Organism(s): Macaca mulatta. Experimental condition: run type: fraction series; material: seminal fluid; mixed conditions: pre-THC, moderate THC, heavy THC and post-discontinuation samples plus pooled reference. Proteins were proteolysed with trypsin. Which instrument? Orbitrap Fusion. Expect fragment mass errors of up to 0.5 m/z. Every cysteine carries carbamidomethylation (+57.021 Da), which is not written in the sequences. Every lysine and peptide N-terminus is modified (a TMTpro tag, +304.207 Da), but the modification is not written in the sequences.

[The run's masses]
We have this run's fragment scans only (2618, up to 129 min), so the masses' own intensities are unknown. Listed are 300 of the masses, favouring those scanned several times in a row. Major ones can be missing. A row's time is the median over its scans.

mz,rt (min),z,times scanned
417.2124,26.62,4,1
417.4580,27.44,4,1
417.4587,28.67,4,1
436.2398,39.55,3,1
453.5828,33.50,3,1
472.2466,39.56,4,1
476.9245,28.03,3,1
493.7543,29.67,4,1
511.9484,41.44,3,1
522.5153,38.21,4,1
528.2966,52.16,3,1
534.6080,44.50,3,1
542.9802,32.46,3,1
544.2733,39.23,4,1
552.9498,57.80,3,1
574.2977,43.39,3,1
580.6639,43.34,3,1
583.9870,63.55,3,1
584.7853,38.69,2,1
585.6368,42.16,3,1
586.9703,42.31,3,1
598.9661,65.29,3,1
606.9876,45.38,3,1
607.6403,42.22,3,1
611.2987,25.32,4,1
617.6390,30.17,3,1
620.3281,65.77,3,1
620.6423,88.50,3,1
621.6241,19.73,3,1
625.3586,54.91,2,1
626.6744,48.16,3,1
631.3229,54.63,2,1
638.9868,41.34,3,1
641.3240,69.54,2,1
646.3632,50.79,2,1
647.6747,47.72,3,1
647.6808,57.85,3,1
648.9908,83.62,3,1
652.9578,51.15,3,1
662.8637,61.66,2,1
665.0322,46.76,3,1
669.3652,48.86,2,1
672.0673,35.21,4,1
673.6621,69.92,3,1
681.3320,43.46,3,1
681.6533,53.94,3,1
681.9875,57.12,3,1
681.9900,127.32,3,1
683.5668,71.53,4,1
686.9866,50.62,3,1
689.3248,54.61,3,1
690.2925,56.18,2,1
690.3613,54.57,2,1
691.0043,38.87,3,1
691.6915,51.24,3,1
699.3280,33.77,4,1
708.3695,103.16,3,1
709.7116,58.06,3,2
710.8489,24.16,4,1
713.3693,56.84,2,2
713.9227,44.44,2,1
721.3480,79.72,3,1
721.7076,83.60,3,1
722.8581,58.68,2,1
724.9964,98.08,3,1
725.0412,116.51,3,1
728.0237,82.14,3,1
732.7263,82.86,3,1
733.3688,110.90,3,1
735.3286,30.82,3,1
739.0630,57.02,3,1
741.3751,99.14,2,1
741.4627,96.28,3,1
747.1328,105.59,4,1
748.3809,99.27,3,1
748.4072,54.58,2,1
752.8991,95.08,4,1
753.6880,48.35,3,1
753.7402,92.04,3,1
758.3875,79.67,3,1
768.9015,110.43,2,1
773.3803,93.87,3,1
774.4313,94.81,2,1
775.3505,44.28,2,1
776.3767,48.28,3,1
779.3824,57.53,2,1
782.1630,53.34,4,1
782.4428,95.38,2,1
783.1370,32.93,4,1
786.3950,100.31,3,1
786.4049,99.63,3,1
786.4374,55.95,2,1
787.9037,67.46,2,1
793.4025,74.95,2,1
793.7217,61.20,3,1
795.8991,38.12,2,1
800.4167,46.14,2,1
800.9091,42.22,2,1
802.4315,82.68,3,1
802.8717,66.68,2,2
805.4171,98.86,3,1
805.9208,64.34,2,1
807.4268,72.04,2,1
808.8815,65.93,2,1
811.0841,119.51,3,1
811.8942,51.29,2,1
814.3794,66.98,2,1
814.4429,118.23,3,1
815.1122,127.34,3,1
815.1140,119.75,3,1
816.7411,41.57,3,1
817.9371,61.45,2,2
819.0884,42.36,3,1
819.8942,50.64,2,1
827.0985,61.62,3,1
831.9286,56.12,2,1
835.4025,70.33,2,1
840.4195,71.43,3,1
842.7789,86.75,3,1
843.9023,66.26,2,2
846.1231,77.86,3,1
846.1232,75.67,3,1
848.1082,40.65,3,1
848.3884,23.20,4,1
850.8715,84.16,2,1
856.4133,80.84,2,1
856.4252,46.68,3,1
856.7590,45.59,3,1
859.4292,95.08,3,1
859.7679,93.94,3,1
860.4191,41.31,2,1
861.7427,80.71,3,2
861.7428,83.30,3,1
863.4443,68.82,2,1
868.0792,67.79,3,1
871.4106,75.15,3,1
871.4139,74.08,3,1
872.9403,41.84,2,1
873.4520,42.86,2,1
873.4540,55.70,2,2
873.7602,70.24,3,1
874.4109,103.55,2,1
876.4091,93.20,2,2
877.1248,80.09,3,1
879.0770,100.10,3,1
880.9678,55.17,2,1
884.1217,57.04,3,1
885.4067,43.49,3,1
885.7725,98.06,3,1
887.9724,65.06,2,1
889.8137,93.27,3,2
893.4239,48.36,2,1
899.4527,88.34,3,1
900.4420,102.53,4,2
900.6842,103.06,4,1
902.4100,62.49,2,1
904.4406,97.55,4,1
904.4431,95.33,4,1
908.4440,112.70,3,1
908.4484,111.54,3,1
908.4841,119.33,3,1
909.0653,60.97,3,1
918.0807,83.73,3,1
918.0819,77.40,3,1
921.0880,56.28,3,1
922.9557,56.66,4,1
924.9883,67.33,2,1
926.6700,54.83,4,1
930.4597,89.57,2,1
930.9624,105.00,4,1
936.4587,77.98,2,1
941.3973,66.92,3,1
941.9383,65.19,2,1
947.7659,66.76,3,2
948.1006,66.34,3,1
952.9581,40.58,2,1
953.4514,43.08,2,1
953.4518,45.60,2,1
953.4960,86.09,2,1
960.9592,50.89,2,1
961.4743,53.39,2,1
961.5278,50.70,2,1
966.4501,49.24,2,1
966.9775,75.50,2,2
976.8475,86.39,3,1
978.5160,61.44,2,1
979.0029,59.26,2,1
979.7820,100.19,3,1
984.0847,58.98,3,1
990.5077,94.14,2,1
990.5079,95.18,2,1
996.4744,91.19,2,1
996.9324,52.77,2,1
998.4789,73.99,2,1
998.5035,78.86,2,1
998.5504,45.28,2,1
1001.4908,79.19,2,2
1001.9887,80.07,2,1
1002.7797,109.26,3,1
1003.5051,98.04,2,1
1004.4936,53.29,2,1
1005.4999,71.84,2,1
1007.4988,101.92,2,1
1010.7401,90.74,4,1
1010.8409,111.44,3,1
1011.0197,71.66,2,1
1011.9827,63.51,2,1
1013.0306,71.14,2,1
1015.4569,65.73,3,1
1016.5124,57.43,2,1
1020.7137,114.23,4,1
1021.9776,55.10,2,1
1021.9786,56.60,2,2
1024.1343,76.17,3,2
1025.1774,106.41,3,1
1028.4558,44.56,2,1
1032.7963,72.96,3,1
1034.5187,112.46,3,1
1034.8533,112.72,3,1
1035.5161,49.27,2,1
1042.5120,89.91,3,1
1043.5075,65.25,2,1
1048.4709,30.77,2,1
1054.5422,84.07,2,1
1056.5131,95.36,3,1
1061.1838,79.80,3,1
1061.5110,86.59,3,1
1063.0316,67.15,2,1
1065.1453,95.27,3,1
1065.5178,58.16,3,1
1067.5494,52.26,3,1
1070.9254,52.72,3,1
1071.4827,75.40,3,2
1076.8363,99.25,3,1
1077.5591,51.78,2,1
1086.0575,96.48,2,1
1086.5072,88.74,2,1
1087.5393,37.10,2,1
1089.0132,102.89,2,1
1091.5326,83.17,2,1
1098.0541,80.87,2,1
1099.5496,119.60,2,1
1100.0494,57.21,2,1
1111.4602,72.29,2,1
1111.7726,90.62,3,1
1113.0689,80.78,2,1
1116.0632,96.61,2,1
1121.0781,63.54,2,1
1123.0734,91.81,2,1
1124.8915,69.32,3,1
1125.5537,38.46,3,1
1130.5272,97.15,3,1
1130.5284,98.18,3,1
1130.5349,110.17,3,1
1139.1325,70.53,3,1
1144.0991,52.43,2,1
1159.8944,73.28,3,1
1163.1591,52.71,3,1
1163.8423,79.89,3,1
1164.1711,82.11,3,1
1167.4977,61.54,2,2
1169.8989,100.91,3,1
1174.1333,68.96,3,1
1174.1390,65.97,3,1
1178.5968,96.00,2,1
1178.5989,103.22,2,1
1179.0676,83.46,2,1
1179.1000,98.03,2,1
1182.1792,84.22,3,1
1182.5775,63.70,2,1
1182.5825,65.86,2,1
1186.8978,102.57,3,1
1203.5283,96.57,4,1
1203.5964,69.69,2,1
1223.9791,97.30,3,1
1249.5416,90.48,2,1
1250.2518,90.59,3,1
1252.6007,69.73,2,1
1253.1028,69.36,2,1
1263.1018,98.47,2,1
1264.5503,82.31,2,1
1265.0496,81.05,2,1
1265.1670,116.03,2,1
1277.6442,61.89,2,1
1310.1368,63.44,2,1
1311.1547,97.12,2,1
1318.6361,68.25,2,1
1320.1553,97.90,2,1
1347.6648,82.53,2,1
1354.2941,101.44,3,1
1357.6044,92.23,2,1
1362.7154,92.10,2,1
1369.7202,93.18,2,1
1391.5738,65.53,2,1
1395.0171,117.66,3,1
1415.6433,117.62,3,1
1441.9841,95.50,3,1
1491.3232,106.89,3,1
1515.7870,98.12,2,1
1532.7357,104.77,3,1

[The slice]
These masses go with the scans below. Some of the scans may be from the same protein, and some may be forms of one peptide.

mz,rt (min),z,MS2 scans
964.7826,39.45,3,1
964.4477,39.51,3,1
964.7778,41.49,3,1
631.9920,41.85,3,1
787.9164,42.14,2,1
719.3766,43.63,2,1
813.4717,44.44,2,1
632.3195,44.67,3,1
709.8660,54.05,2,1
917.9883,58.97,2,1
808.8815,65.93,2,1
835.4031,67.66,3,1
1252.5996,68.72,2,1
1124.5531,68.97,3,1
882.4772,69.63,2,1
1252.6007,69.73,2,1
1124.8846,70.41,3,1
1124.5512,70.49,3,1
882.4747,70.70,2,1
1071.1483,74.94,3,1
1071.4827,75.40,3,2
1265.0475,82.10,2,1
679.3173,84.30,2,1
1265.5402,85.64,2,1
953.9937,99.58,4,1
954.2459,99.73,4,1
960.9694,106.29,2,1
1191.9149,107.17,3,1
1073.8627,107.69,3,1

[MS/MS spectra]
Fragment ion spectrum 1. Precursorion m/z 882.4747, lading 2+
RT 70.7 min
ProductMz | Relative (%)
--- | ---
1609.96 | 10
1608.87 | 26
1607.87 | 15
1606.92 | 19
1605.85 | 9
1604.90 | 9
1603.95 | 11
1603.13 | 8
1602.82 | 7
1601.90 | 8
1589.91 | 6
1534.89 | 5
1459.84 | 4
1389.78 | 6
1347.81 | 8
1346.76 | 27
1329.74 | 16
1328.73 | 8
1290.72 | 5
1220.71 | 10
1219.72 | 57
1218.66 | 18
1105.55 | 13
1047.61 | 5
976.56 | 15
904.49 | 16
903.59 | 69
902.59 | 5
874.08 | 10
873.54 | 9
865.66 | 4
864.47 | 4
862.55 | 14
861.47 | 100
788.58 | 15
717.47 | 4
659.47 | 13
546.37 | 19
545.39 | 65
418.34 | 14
Suggested sequence: IQIEDGSGDAVLSR
Conf.: 0.99
Other possibilities: n/a
Matched peaks: 545.39 y5; 717.47 y7; 861.47 y9; 976.56 y10; 1105.55 y11; 1218.66 y12; 1346.76 y13; 418.34 b1; 546.37 b2; 659.47 b3; 788.58 b4; 903.59 b5; 1047.61 b7; 1219.72 b9; 1290.72 b10; 1389.78 b11; 1589.91 b13; 1328.73 y13-18; 1329.74 y13-17; 873.54 precursor-18^2; 862.55 y9 13C; 904.49 b5 13C; 1220.71 b9 13C; 1347.81 y13 13C

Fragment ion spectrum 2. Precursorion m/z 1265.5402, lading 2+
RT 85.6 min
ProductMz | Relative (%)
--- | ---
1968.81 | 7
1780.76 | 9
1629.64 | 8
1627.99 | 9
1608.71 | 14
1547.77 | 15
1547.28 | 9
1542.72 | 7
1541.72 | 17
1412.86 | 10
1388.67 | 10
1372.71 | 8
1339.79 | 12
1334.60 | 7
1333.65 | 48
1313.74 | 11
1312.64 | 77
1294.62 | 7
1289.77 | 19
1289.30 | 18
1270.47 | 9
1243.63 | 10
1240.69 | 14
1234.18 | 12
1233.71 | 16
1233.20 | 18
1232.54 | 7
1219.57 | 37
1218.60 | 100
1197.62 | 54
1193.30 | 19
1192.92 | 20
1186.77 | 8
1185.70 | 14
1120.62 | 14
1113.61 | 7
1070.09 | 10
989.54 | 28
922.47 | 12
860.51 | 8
Suggested sequence: AWSTGDCDN[+0.9840]GGDEWEQEIR
Conf.: 0.90
Other possibilities: n/a
Matched peaks: 860.51 y6; 989.54 y7; 1218.60 y10; 1333.65 y11; 1608.71 y13; 1780.76 y15; 922.47 b6; 1197.62 b8; 1312.64 b9; 1541.72 b12; 1294.62 b9-18; 1219.57 y10 13C; 1313.74 b9 13C; 1334.60 y11 13C; 1542.72 b12 13C

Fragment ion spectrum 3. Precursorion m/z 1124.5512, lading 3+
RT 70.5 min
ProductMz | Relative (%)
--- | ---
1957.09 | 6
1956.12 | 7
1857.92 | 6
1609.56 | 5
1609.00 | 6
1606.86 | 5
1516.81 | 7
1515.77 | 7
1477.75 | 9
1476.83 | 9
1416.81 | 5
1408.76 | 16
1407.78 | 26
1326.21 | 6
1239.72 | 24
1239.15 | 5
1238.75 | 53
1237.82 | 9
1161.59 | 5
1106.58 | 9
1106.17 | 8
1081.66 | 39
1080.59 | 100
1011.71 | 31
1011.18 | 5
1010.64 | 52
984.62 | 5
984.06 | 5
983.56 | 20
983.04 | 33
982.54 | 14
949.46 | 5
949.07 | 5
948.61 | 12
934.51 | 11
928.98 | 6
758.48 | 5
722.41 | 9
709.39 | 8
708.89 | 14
Suggested sequence: LGQEGVQREDVPPADLSDQVPDTESETR
Conf.: 0.90
Other possibilities: n/a
Matched peaks: 722.41 y6; 934.51 y8; 1161.59 y10; 1476.83 y13; 928.98 y17^2; 1956.12 y18; 1477.75 y27^2; 1416.81 b10; 708.89 b10^2; 1515.77 b11; 758.48 b11^2; 948.61 b15^2; 1106.17 b18^2; 1516.81 b11 13C; 1957.09 y18 13C

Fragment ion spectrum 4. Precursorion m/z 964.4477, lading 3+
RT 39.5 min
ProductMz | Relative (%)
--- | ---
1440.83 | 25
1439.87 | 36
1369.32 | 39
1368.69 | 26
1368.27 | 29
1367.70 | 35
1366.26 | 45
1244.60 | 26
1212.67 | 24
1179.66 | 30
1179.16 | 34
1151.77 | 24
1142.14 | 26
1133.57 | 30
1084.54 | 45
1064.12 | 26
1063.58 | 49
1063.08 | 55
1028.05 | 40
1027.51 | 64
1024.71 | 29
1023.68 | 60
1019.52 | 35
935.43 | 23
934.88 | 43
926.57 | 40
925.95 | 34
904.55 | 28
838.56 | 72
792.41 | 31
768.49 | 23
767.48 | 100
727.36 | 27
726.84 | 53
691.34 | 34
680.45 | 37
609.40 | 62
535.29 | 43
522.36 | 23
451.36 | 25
Suggested sequence: DDAGEYECHASNSQGQASASAK
Conf.: 0.99
Other possibilities: n/a
Matched peaks: 451.36 y1; 522.36 y2; 609.40 y3; 680.45 y4; 767.48 y5; 838.56 y6; 1023.68 y8; 1151.77 y9; 1439.87 y12; 904.55 y15^2; 1179.16 y20^2; 535.29 b2; 792.41 b5; 1084.54 b7; 1244.60 b8; 691.34 b9^2; 726.84 b10^2; 934.88 b14^2; 1027.51 b16^2; 1063.08 b17^2; 1142.14 b19^2; 925.95 b14-18^2; 768.49 y5 13C; 1024.71 y8 13C; 1440.83 y12 13C

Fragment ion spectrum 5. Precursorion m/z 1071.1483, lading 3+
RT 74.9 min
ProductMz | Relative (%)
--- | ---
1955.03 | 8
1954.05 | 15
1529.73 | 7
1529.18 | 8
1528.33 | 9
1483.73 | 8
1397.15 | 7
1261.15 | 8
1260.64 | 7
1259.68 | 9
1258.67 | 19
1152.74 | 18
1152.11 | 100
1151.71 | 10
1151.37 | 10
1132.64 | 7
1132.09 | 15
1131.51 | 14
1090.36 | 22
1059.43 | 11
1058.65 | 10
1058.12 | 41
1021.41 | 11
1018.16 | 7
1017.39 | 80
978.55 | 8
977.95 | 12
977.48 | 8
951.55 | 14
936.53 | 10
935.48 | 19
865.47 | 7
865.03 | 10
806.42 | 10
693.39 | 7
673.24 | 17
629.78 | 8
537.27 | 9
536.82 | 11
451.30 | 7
Suggested sequence: DTWVEHWPEEDECQDEENQK
Conf.: 0.90
Other possibilities: n/a
Matched peaks: 451.30 y1; 693.39 y3; 951.55 y5; 1483.73 y9; 1954.05 y13; 977.48 y13^2; 806.42 b4; 935.48 b5; 536.82 b6^2; 1258.67 b7; 629.78 b7^2; 865.03 b11^2; 936.53 b5 13C; 1259.68 b7 13C; 1955.03 y13 13C

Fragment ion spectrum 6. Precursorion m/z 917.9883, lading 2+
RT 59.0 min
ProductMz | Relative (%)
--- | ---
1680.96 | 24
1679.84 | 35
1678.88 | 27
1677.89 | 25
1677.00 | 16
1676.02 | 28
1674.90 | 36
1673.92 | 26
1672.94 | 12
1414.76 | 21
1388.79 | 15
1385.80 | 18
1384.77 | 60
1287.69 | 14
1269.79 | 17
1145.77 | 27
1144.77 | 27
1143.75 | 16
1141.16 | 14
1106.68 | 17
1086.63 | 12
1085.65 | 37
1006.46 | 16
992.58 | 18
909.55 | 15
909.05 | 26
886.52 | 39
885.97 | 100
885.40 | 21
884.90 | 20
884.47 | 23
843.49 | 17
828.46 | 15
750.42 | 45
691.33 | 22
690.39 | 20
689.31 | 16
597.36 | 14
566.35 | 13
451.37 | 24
Suggested sequence: AATSDLENYDK
Conf.: 0.99
Other possibilities: n/a
Matched peaks: 451.37 y1; 566.35 y2; 843.49 y4; 1085.65 y6; 1287.69 y8; 1388.79 y9; 750.42 b5; 992.58 b7; 1106.68 b8; 1269.79 b9; 1384.77 b10; 909.05 precursor-18^2; 1086.63 y6 13C; 1385.80 b10 13C

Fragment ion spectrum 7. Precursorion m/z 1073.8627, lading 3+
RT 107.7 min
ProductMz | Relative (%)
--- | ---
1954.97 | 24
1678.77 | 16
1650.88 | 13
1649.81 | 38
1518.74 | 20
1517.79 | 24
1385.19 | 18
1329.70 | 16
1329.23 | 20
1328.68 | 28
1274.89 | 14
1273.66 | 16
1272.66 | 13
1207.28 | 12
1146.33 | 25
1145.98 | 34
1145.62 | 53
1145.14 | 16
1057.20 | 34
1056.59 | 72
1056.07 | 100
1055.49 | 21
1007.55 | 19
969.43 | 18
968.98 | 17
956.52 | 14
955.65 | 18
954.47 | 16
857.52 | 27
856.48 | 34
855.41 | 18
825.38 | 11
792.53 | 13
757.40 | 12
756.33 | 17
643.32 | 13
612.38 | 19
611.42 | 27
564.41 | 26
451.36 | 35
Suggested sequence: NWDQEDEAEEVGTFSVASEEVLK
Conf.: 0.90
Other possibilities: n/a
Matched peaks: 451.36 y1; 564.41 y2; 792.53 y4; 611.42 b7^2; 1649.81 b11; 825.38 b11^2; 1954.97 b14; 1328.68 b21^2; 1385.19 b22^2; 955.65 y15-18^2; 968.98 b14-18^2; 1650.88 b11 13C

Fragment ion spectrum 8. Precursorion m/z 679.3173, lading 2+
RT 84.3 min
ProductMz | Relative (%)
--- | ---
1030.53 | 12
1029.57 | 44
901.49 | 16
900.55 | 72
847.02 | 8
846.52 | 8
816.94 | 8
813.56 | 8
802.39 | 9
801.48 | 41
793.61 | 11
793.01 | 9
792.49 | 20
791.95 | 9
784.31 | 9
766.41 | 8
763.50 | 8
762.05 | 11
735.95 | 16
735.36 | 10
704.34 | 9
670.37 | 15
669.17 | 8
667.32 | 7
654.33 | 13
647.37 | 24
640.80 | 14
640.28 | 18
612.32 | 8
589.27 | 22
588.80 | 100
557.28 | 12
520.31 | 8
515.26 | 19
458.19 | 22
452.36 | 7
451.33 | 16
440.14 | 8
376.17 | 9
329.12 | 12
Suggested sequence: GEYFVEM[+15.9949]Y
Conf.: 0.99
Other possibilities: n/a
Matched peaks: 329.12 y2; 458.19 y3; 557.28 y4; 704.34 y5; 654.33 b3; 801.48 b4; 900.55 b5; 1029.57 b6; 670.37 precursor-18^2; 802.39 b4 13C; 901.49 b5 13C; 1030.53 b6 13C

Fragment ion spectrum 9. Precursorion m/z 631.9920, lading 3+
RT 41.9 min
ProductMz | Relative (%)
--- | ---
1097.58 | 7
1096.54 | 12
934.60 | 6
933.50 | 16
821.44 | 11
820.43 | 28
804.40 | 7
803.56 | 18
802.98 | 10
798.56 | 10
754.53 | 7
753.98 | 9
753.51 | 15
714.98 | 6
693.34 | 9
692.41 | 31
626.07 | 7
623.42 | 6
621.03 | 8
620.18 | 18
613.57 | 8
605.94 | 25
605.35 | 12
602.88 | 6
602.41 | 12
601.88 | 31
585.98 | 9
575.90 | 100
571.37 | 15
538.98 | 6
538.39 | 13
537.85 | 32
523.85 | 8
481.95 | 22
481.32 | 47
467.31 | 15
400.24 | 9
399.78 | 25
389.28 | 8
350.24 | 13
Suggested sequence: HEQVYIQSTDVDR
Conf.: 0.99
Other possibilities: n/a
Matched peaks: 389.28 y3; 605.35 y5; 692.41 y6; 820.43 y7; 933.50 y8; 467.31 y8^2; 1096.54 y9; 571.37 b2; 350.24 b3^2; 798.56 b4; 399.78 b4^2; 481.32 b5^2; 537.85 b6^2; 601.88 b7^2; 753.51 b10^2; 802.98 b11^2; 626.07 precursor-18^3; 693.34 y6 13C; 821.44 y7 13C; 934.60 y8 13C; 1097.58 y9 13C

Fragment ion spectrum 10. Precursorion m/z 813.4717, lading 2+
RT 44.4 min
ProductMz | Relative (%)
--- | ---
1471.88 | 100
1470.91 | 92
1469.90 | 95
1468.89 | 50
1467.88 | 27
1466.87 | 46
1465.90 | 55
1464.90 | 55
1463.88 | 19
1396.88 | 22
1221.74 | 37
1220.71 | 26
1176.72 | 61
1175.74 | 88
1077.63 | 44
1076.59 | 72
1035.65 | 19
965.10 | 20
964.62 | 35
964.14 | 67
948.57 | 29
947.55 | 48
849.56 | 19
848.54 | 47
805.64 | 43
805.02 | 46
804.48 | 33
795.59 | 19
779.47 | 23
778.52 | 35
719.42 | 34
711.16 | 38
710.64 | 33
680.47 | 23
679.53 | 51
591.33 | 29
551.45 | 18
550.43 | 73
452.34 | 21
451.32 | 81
Suggested sequence: TGQQEVEVK
Conf.: 0.99
Other possibilities: n/a
Matched peaks: 451.32 y1; 550.43 y2; 679.53 y3; 778.52 y4; 1035.65 y6; 1220.71 y8; 591.33 b3; 719.42 b4; 848.54 b5; 947.55 b6; 1076.59 b7; 1175.74 b8; 804.48 precursor-18^2; 452.34 y1 13C; 551.45 y2 13C; 680.47 y3 13C; 779.47 y4 13C; 849.56 b5 13C; 948.57 b6 13C; 1077.63 b7 13C; 1176.72 b8 13C

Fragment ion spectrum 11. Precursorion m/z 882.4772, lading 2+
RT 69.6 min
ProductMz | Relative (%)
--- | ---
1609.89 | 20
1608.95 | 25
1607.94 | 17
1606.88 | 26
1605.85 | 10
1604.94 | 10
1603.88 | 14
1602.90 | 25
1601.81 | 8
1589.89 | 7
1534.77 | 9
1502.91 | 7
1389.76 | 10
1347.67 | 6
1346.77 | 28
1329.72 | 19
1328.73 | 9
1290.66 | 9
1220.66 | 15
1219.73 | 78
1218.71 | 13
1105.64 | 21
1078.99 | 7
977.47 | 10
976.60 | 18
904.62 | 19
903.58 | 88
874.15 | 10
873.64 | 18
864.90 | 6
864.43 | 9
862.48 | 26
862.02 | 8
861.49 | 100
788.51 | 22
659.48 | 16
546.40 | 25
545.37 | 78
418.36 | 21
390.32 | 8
Same precursor as scan 1. Shared peaks include that scan's b11, b13, y5, y9, y10, y11, y12 and y13.
Suggested sequence: IQIEDGSGDAVLSR
Conf.: 0.99
Other possibilities: n/a
Matched peaks: 545.37 y5; 861.49 y9; 976.60 y10; 1105.64 y11; 1218.71 y12; 1346.77 y13; 418.36 b1; 546.40 b2; 659.48 b3; 788.51 b4; 903.58 b5; 1219.73 b9; 1290.66 b10; 1389.76 b11; 1502.91 b12; 1589.89 b13; 1328.73 y13-18; 1329.72 y13-17; 390.32 a1; 873.64 precursor-18^2; 904.62 b5 13C; 977.47 y10 13C; 1220.66 b9 13C; 1347.67 y13 13C

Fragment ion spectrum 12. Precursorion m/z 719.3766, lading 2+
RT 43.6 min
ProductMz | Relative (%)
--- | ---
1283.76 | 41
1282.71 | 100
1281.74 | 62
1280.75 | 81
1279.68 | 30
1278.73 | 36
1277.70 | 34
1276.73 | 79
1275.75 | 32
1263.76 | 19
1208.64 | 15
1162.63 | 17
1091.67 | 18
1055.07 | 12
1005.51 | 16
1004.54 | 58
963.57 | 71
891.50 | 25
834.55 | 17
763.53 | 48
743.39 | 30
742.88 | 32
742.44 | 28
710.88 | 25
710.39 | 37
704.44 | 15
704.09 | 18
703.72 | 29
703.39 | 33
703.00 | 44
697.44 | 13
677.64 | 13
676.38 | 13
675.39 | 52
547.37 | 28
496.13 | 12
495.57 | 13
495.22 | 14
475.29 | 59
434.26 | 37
Suggested sequence: ELSEAEQATR
Conf.: 0.99
Other possibilities: n/a
Matched peaks: 475.29 y4; 675.39 y6; 891.50 y8; 1004.54 y9; 434.26 b1; 547.37 b2; 763.53 b4; 834.55 b5; 963.57 b6; 1091.67 b7; 1162.63 b8; 1263.76 b9; 710.39 precursor-18^2; 676.38 y6 13C; 1005.51 y9 13C

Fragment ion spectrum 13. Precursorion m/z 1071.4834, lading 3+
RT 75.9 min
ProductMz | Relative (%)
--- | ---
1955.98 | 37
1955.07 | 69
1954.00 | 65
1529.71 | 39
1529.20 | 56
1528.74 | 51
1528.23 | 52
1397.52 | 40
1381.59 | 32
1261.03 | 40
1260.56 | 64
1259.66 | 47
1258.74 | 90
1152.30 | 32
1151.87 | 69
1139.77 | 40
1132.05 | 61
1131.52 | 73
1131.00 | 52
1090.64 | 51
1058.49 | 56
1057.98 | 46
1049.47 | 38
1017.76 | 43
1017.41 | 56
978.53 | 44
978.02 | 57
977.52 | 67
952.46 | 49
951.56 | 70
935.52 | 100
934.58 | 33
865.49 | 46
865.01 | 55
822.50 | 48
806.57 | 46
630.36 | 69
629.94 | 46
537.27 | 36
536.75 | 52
Suggested sequence: DTWVEHWPEEDECQDEENQK via the M+1 peak
Conf.: 0.60
Other possibilities: DTWVEHWPEEDECQ[+0.9840]DEENQK, 0.10
Deamidation and a 13C precursor both add about 1 Da.
Matched peaks for the leading candidate: 822.50 y4; 951.56 y5; 1954.00 y13; 977.52 y13^2; 806.57 b4; 935.52 b5; 536.75 b6^2; 1258.74 b7; 629.94 b7^2; 1131.00 b15^2; 952.46 y5 13C; 1259.66 b7 13C; 1955.07 y13 13C

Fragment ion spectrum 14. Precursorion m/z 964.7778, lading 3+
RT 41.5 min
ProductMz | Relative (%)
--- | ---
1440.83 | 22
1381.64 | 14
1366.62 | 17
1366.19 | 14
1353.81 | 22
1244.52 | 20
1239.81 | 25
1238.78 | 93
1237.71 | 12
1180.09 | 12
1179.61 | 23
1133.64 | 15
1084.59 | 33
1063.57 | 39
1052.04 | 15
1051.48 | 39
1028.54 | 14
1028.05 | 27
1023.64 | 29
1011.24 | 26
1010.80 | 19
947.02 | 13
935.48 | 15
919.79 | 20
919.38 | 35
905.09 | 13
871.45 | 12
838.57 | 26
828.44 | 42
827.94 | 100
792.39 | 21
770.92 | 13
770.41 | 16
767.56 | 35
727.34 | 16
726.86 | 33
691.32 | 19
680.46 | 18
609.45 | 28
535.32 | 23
Compared with scan 4, the neutral mass is about 0.99 Da heavier. The peaks in common include scan 4's b10^2, b17^2, y3, y4, y5, y6, y8 and y20^2.
Suggested sequence: DDAGEYECHASN[+0.9840]SQGQASASAK
Conf.: 0.95
Other possibilities: n/a
Matched peaks: 609.45 y3; 680.46 y4; 767.56 y5; 838.57 y6; 1023.64 y8; 1238.78 y10; 1353.81 y11; 1440.83 y12; 905.09 y15^2; 1051.48 y17^2; 1179.61 y20^2; 535.32 b2; 792.39 b5; 1084.59 b7; 1244.52 b8; 1381.64 b9; 691.32 b9^2; 726.86 b10^2; 770.41 b11^2; 827.94 b12^2; 871.45 b13^2; 935.48 b14^2; 1028.05 b16^2; 1063.57 b17^2; 1133.64 y9-18 or b19-18^2; 1239.81 y10 13C

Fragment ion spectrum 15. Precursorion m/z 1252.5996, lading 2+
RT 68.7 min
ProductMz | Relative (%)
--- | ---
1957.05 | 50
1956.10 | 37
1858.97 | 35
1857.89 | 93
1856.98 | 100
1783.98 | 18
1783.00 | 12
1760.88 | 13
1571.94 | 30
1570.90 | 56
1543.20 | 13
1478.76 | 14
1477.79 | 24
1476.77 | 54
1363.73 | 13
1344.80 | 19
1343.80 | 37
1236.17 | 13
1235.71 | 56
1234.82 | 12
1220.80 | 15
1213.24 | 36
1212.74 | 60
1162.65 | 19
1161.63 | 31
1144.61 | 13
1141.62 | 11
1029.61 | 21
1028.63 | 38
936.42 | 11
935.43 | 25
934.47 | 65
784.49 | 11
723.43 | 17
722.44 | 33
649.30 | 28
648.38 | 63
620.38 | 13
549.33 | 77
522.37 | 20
Relative to scan 3, the neutral mass is about 867.45 Da lighter. Recurring here: that scan's y6, y8, y10, y13 and y18. Shifted by that mass: scan 3's b10 to 549.33 (b2 here), b11 to 648.38 (b3 here).
Suggested sequence: EDVPPADLSDQVPDTESETR
Conf.: 0.90
Other possibilities: n/a
Matched peaks: 722.44 y6; 934.47 y8; 1161.63 y10; 1363.73 y12; 1476.77 y13; 1856.98 y17; 1956.10 y18; 549.33 b2; 648.38 b3; 1028.63 b7; 1141.62 b8; 1343.80 b10; 1570.90 b12; 1783.00 b14; 1144.61 y10-17; 620.38 a3; 649.30 b3 13C; 723.43 y6 13C; 935.43 y8 13C; 1029.61 b7 13C; 1162.65 y10 13C; 1344.80 b10 13C; 1477.79 y13 13C; 1571.94 b12 13C; 1857.89 y17 13C; 1957.05 y18 13C

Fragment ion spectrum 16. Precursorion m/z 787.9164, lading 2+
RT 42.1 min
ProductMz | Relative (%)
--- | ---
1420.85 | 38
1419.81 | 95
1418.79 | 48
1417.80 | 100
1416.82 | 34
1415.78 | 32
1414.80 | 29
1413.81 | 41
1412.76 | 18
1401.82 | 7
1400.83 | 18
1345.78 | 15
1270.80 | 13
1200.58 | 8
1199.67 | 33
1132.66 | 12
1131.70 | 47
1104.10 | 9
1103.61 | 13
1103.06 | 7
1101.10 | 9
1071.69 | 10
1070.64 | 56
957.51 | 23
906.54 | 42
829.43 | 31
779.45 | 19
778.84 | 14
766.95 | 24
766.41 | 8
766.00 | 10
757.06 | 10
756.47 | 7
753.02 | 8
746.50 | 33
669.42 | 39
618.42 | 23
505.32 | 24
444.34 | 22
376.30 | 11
Suggested sequence: AELQCPQPATR
Conf.: 0.99
Other possibilities: n/a
Matched peaks: 444.34 y4; 669.42 y6; 829.43 y7; 957.51 y8; 1070.64 y9; 1199.67 y10; 376.30 b1; 505.32 b2; 618.42 b3; 746.50 b4; 906.54 b5; 1131.70 b7; 1400.83 b10; 1103.61 a7; 778.84 precursor-18^2; 1071.69 y9 13C; 1132.66 b7 13C; 1200.58 y10 13C; 1401.82 b10 13C

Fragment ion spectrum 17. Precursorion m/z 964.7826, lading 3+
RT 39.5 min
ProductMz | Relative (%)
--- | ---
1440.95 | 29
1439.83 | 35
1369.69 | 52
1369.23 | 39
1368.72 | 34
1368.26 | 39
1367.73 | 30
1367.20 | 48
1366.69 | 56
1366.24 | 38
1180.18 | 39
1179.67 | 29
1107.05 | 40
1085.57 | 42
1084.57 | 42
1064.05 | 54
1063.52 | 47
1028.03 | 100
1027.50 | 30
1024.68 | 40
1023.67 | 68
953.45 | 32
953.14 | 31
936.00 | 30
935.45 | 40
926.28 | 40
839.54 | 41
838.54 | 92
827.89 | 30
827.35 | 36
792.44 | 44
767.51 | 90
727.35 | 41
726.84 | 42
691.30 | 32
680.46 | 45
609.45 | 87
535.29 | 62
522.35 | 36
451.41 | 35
The same precursor as scan 14, but 2 min earlier. The peaks in common include scan 14's b16^2, b17^2, y3, y4, y5, y6, y8 and y20^2.
Suggested sequence: DDAGEYECHASN[+0.9840]SQGQASASAK
Conf.: 0.70
Other possibilities: DDAGEYECHASNSQ[+0.9840]GQASASAK, 0.20
Too few site-determining ions to place the modification firmly.
Matched peaks for the leading candidate: 451.41 y1; 522.35 y2; 609.45 y3; 680.46 y4; 767.51 y5; 838.54 y6; 1023.67 y8; 1179.67 y20^2; 535.29 b2; 792.44 b5; 1084.57 b7; 691.30 b9^2; 726.84 b10^2; 827.89 b12^2; 935.45 b14^2; 1028.03 b16^2; 1063.52 b17^2; 1107.05 b18^2; 839.54 y6 13C; 1024.68 y8 13C

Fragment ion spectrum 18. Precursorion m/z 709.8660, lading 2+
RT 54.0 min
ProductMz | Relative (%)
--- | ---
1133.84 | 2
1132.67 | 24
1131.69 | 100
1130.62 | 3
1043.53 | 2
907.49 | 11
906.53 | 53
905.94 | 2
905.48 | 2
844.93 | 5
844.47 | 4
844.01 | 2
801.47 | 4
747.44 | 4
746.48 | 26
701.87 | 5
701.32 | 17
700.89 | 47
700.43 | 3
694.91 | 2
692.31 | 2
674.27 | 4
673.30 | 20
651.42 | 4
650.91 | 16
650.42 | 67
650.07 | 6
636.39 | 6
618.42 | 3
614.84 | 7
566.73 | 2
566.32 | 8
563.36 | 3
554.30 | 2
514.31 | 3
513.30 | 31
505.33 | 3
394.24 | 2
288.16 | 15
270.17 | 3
Compared with scan 16, the neutral mass is about 156.10 Da lighter. Recurring here: scan 16's b2, b3, b4, b5 and b7. Moved by the same mass: scan 16's y4 to 288.16 (y3 here), y6 to 513.30 (y5 here), y7 to 673.30 (y6 here), y8 to 801.47 (y7 here), y10 to 1043.53 (y9 here).
Suggested sequence: AELQCPQPAT
Conf.: 0.99
Other possibilities: n/a
Matched peaks: 288.16 y3; 513.30 y5; 673.30 y6; 801.47 y7; 1043.53 y9; 505.33 b2; 618.42 b3; 746.48 b4; 906.53 b5; 1131.69 b7; 270.17 y3-18; 700.89 precursor-18^2; 514.31 y5 13C; 674.27 y6 13C; 747.44 b4 13C; 907.49 b5 13C; 1132.67 b7 13C

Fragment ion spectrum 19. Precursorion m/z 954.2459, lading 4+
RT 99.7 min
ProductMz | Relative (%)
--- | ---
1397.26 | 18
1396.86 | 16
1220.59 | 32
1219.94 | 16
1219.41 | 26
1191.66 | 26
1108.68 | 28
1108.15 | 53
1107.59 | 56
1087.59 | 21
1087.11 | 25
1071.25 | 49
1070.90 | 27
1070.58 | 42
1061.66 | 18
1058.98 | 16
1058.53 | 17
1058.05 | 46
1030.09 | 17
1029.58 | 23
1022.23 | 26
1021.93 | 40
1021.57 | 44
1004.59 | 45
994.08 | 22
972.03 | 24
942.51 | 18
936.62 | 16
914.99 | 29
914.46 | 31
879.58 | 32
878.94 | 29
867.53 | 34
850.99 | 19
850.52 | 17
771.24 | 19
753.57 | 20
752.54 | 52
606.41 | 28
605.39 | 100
Suggested sequence: LESEETVVLEAHDAN[+0.9840]GDVPVTVTVHDFPGK
Conf.: 0.90
Other possibilities: n/a
Matched peaks: 605.39 y3; 752.54 y4; 867.53 y5; 1004.59 y6; 936.62 y15^2; 994.08 y16^2; 1029.58 y17^2; 1087.11 y18^2; 1191.66 b8; 878.94 b13^2; 914.46 b14^2; 972.03 b15^2; 1058.05 b17^2; 1107.59 b18^2; 1021.57 b26^3; 1070.58 b27^3; 1396.86 b24-18^2; 850.52 y5-17 or y13^2; 753.57 y4 13C

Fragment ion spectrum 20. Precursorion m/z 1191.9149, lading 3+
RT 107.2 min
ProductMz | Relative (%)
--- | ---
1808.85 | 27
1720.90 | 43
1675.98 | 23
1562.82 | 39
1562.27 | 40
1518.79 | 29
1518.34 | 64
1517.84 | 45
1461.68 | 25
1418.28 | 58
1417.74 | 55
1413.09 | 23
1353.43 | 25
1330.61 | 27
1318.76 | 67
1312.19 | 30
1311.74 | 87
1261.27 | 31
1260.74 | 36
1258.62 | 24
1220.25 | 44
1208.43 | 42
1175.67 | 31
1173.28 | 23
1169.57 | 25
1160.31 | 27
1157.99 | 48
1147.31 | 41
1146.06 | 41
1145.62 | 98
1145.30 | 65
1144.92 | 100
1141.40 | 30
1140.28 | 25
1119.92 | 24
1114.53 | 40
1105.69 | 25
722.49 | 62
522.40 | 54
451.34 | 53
Suggested sequence: TCPDCPAPTSTDLSSDEVLEAATESLAK
Conf.: 0.60
Other possibilities: n/a
Matched peaks: 451.34 y1; 522.40 y2; 722.49 y4; 1318.76 y23^2; 1720.90 b13; 1119.92 b18^2; 1311.74 b22^2; 1562.27 b27^2; 1353.43 b23-18^2; 1417.74 b24-18^2; 1517.84 b26-18^2

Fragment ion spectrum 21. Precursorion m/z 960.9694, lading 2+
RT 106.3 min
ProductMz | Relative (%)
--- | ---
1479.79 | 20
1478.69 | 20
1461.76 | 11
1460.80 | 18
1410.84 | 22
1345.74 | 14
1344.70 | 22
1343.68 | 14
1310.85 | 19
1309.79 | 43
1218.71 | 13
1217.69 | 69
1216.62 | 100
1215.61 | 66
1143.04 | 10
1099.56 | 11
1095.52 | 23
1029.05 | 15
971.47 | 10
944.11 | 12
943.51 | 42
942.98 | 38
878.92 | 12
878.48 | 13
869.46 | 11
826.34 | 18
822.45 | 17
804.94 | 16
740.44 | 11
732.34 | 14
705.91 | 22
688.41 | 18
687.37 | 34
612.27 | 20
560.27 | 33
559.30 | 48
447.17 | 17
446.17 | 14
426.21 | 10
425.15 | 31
Suggested sequence: FQELGSETLTSEEF
Conf.: 0.65
Other possibilities: n/a
Matched peaks: 612.27 y5; 826.34 y7; 1099.56 y10; 822.45 b4; 1095.52 b7; 1309.79 b9; 1410.84 b10; 1310.85 b9 13C

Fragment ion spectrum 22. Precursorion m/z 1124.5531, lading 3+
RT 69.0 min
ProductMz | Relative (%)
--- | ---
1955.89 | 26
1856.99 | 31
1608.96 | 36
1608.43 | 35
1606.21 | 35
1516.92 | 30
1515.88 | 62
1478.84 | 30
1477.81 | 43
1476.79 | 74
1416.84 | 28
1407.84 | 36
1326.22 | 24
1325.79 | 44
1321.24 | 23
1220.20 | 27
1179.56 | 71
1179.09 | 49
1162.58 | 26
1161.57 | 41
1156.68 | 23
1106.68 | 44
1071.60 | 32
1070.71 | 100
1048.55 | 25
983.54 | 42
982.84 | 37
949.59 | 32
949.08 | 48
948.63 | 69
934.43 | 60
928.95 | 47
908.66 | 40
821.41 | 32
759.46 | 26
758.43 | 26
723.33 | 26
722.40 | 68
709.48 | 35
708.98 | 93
The same precursor as scan 3, but 2 min earlier. Shared peaks include scan 3's b11^2, b15^2, y6, y8, y10, y13, y17^2 and y18.
Suggested sequence: LGQEGVQREDVPPADLSDQVPDTESETR
Conf.: 0.90
Other possibilities: n/a
Matched peaks: 722.40 y6; 934.43 y8; 1161.57 y10; 1476.79 y13; 1856.99 y17; 928.95 y17^2; 1955.89 y18; 1416.84 b10; 708.98 b10^2; 1515.88 b11; 758.43 b11^2; 948.63 b15^2; 1048.55 b17^2; 1325.79 b22^2; 723.33 y6 13C; 1162.58 y10 13C; 1516.92 b11 13C

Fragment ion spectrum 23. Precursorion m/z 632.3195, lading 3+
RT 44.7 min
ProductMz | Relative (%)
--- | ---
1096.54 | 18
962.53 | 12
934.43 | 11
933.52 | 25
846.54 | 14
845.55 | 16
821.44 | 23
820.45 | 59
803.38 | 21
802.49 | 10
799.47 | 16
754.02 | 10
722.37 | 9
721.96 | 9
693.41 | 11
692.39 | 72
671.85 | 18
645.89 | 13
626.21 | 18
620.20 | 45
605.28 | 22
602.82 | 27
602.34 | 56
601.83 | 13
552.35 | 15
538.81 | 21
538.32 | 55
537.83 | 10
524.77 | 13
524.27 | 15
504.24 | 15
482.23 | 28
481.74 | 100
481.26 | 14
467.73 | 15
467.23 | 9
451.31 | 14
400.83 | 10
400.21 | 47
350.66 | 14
Against scan 9, this peptide measures about 0.98 Da heavier. Recurring here: that scan's b6^2, b7^2, y5, y6, y7, y8, y8^2 and y9.
Suggested sequence: HEQ[+0.9840]VYIQSTDVDR
Conf.: 0.95
Other possibilities: n/a
Matched peaks: 504.24 y4; 605.28 y5; 692.39 y6; 820.45 y7; 933.52 y8; 467.73 y8^2; 1096.54 y9; 350.66 b3^2; 799.47 b4; 400.21 b4^2; 962.53 b5; 481.74 b5^2; 538.32 b6^2; 602.34 b7^2; 645.89 b8^2; 754.02 b10^2; 803.38 b11^2 or y7-17; 693.41 y6 13C; 821.44 y7 13C; 934.43 y8 13C

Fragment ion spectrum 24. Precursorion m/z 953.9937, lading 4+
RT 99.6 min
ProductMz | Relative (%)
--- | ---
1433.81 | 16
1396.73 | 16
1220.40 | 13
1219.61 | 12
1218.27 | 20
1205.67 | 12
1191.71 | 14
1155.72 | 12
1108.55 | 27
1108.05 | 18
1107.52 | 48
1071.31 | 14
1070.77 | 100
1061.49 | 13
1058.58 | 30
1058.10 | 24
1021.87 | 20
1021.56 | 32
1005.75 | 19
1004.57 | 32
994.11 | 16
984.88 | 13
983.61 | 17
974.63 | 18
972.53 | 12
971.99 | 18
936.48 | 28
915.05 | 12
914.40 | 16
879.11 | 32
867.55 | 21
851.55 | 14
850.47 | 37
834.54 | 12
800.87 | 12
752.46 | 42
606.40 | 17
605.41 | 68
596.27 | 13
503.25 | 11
Compared with scan 19, this peptide measures about 1.01 Da lighter. Shared peaks include that scan's b14^2, b18^2, b26^3, y3, y4, y5, y6 and y15^2.
Suggested sequence: LESEETVVLEAHDANGDVPVTVTVHDFPGK
Conf.: 0.90
Other possibilities: n/a
Matched peaks: 605.41 y3; 752.46 y4; 867.55 y5; 1004.57 y6; 800.87 y12^2; 936.48 y15^2; 974.63 y25^3; 1191.71 b8; 1433.81 b10; 879.11 b13^2; 914.40 b14^2; 1107.52 b18^2; 1155.72 b19^2; 1021.56 b26^3; 850.47 y13^2 or y5-17; 1005.75 y6 13C

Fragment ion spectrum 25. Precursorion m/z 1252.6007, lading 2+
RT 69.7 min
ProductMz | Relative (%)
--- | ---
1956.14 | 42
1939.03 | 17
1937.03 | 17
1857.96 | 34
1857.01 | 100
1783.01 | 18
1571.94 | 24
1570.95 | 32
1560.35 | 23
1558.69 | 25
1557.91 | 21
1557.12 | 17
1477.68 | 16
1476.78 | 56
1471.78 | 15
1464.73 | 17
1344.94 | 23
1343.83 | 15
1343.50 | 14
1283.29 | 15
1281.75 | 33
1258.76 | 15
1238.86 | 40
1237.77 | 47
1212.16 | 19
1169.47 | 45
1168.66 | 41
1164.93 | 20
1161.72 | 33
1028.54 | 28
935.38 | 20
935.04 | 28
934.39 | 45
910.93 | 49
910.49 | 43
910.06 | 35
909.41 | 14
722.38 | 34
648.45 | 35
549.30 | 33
The same precursor as scan 15. The peaks in common include that scan's b12, b14, y6, y8, y10, y13, y17 and y18.
Suggested sequence: EDVPPADLSDQVPDTESETR
Conf.: 0.90
Other possibilities: n/a
Matched peaks: 722.38 y6; 934.39 y8; 1161.72 y10; 1476.78 y13; 1857.01 y17; 1956.14 y18; 549.30 b2; 648.45 b3; 1028.54 b7; 1343.83 b10; 1471.78 b11; 1570.95 b12; 1783.01 b14; 1258.76 y11-18; 1939.03 y18-17; 1477.68 y13 13C; 1571.94 b12 13C; 1857.96 y17 13C

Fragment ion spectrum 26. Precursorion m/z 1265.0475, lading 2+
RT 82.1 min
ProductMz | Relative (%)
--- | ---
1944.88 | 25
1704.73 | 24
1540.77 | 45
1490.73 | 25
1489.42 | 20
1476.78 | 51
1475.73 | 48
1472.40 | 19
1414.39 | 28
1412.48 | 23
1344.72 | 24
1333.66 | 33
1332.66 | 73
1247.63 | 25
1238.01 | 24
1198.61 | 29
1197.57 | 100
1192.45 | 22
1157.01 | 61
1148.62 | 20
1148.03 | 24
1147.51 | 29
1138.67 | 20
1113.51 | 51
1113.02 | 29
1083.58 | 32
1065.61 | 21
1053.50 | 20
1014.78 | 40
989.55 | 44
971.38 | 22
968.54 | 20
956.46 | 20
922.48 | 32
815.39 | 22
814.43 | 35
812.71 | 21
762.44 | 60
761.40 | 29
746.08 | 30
Against scan 2, this peptide measures about 0.99 Da lighter. The peaks in common include that scan's b6, b8 and y7.
Suggested sequence: AWSTGDCDNGGDEWEQEIR
Conf.: 0.60
Other possibilities: n/a
Matched peaks: 989.55 y7; 1332.66 y11; 922.48 b6; 1197.57 b8; 1540.77 b12; 1704.73 y14-18; 1198.61 b8 13C; 1333.66 y11 13C

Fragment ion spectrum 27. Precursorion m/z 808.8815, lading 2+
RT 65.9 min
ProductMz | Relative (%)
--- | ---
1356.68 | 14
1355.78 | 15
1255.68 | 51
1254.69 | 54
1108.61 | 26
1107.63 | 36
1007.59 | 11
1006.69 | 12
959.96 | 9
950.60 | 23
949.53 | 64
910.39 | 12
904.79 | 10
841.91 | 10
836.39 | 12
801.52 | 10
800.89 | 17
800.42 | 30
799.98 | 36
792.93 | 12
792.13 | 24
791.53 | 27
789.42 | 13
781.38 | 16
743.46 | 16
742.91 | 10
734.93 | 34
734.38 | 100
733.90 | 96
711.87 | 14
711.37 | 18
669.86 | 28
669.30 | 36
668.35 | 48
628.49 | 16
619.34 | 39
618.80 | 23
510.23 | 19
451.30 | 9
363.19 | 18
Suggested sequence: QCQDLGTFTEN
Conf.: 0.99
Other possibilities: n/a
Matched peaks: 363.19 y3; 510.23 y4; 668.35 y6; 781.38 y7; 836.39 b4; 949.53 b5; 1006.69 b6; 1107.63 b7; 1254.69 b8; 1355.78 b9; 799.98 precursor-18^2; 950.60 b5 13C; 1108.61 b7 13C; 1255.68 b8 13C; 1356.68 b9 13C

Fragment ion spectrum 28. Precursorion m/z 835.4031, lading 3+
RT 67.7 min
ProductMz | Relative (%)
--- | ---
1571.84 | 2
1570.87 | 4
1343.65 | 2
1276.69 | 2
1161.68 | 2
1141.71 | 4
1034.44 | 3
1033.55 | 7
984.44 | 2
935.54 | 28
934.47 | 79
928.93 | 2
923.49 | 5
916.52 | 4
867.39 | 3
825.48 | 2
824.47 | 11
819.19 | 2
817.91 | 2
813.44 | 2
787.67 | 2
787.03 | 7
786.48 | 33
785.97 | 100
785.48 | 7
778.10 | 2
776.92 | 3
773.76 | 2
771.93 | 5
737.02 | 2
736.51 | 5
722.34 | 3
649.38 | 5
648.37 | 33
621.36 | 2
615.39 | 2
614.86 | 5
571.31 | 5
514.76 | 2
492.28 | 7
The same neutral mass as scan 25, at another charge, but 2 min earlier. The peaks in common include scan 25's b3, b10, b12, y6, y8 and y10.
Suggested sequence: EDVPPADLSDQVPDTESETR
Conf.: 0.90
Other possibilities: n/a
Matched peaks: 492.28 y4; 621.36 y5; 722.34 y6; 934.47 y8; 1033.55 y9; 1161.68 y10; 1276.69 y11; 928.93 y17^2; 648.37 b3; 1141.71 b8; 614.86 b9^2; 1343.65 b10; 736.51 b11^2; 1570.87 b12; 785.97 b12^2; 916.52 y8-18; 824.47 b5-18; 776.92 b12-18^2; 649.38 b3 13C; 935.54 y8 13C; 1034.44 y9 13C; 1571.84 b12 13C

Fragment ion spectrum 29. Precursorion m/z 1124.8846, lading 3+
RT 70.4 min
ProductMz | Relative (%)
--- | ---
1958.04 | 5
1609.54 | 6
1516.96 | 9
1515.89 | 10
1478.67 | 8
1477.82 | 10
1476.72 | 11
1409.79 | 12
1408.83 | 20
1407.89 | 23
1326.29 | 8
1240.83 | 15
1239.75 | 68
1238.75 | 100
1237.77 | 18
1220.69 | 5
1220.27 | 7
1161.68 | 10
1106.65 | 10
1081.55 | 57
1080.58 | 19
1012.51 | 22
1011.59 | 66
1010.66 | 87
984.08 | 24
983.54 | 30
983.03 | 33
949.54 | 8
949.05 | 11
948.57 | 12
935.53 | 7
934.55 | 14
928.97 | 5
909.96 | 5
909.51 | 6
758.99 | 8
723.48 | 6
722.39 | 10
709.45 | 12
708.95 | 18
Suggested sequence: LGQEGVQ[+0.9840]REDVPPADLSDQVPDTESETR
Conf.: 0.30
Other possibilities: LGQ[+0.9840]EGVQREDVPPADLSDQVPDTESETR, 0.25
Too few site-determining ions to place the modification firmly.
Matched peaks for the leading candidate: 722.39 y6; 934.55 y8; 1161.68 y10; 1476.72 y13; 928.97 y17^2; 709.45 b10^2; 758.99 b11^2; 949.05 b15^2; 1106.65 b18^2; 1220.27 b20^2; 1326.29 b22^2; 723.48 y6 13C; 935.53 y8 13C; 1477.82 y13 13C

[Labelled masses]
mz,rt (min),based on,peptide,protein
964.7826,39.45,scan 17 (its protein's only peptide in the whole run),DDAGEYECHASN[+0.9840]SQGQASASAK (site uncertain),IGFBP7 (rests on one peptide)
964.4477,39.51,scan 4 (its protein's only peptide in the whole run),DDAGEYECHASNSQGQASASAK,IGFBP7 (rests on one peptide)
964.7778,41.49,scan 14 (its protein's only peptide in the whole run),DDAGEYECHASN[+0.9840]SQGQASASAK,IGFBP7 (rests on one peptide)
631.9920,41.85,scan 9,HEQVYIQSTDVDR,ACP3
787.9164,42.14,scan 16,AELQCPQPATR,Complement C3 (H9EXI6)
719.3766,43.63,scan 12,ELSEAEQATR,Complement C3 (H9EXI6)
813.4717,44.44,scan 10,TGQQEVEVK,Complement C3 (H9EXI6)
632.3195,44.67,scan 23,HEQ[+0.9840]VYIQSTDVDR,ACP3
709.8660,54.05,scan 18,AELQCPQPAT,Complement C3 (H9EXI6)
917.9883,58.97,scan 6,AATSDLENYDK,NUCB2
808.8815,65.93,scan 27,QCQDLGTFTEN,Complement C3 (H9EXI6)
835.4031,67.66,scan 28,EDVPPADLSDQVPDTESETR,Complement C3 (H9EXI6)
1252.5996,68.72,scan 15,EDVPPADLSDQVPDTESETR,Complement C3 (H9EXI6)
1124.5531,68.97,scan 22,LGQEGVQREDVPPADLSDQVPDTESETR,Complement C3 (H9EXI6)
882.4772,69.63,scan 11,IQIEDGSGDAVLSR,Complement C3 (H9EXI6)
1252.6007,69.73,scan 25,EDVPPADLSDQVPDTESETR,Complement C3 (H9EXI6)
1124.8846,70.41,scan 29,LGQEGVQ[+0.9840]REDVPPADLSDQVPDTESETR (only a guess),"Complement C3 (H9EXI6), if the peptide is right"
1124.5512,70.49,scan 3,LGQEGVQREDVPPADLSDQVPDTESETR,Complement C3 (H9EXI6)
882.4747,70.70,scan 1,IQIEDGSGDAVLSR,Complement C3 (H9EXI6)
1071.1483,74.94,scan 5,DTWVEHWPEEDECQDEENQK,Complement C3 (H9EXI6)
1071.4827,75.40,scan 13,DTWVEHWPEEDECQDEENQK via the M+1 peak (uncertain),"Complement C3 (H9EXI6), if the peptide is right"
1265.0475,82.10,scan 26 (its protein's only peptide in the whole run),AWSTGDCDNGGDEWEQEIR (uncertain),"CPPED1, if the peptide is right (rests on one peptide)"
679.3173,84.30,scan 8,GEYFVEM[+15.9949]Y,ACP3
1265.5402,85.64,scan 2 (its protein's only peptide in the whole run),AWSTGDCDN[+0.9840]GGDEWEQEIR,CPPED1 (rests on one peptide)
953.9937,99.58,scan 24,LESEETVVLEAHDANGDVPVTVTVHDFPGK,Complement C3 (H9EXI6)
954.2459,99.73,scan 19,LESEETVVLEAHDAN[+0.9840]GDVPVTVTVHDFPGK,Complement C3 (H9EXI6)
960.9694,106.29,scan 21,FQELGSETLTSEEF (uncertain),"ACP3, if the peptide is right"
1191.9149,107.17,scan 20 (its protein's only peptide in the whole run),TCPDCPAPTSTDLSSDEVLEAATESLAK (uncertain),"FETUB, if the peptide is right (rests on one peptide)"
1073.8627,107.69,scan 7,NWDQEDEAEEVGTFSVASEEVLK,NUP50

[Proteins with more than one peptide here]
- Scans 1, 3, 5, 10, 11, 12, 15, 16, 18, 19, 22, 24, 25, 27 and 28: 10 peptides of Complement C3 (C3, H9EXI6). These scans cover residues 36-65, 291-304, 430-439, 658-668, 905-913, 952-979 and 1625-1655 of its 1663 residues. Scans 13 and 29 may belong here too.
- Scans 8, 9 and 23: 2 peptides of acid phosphatase (ACP3, F7FVP6). These scans cover residues 99-111 and 323-330 of its 418 residues. Scan 21 may belong here too.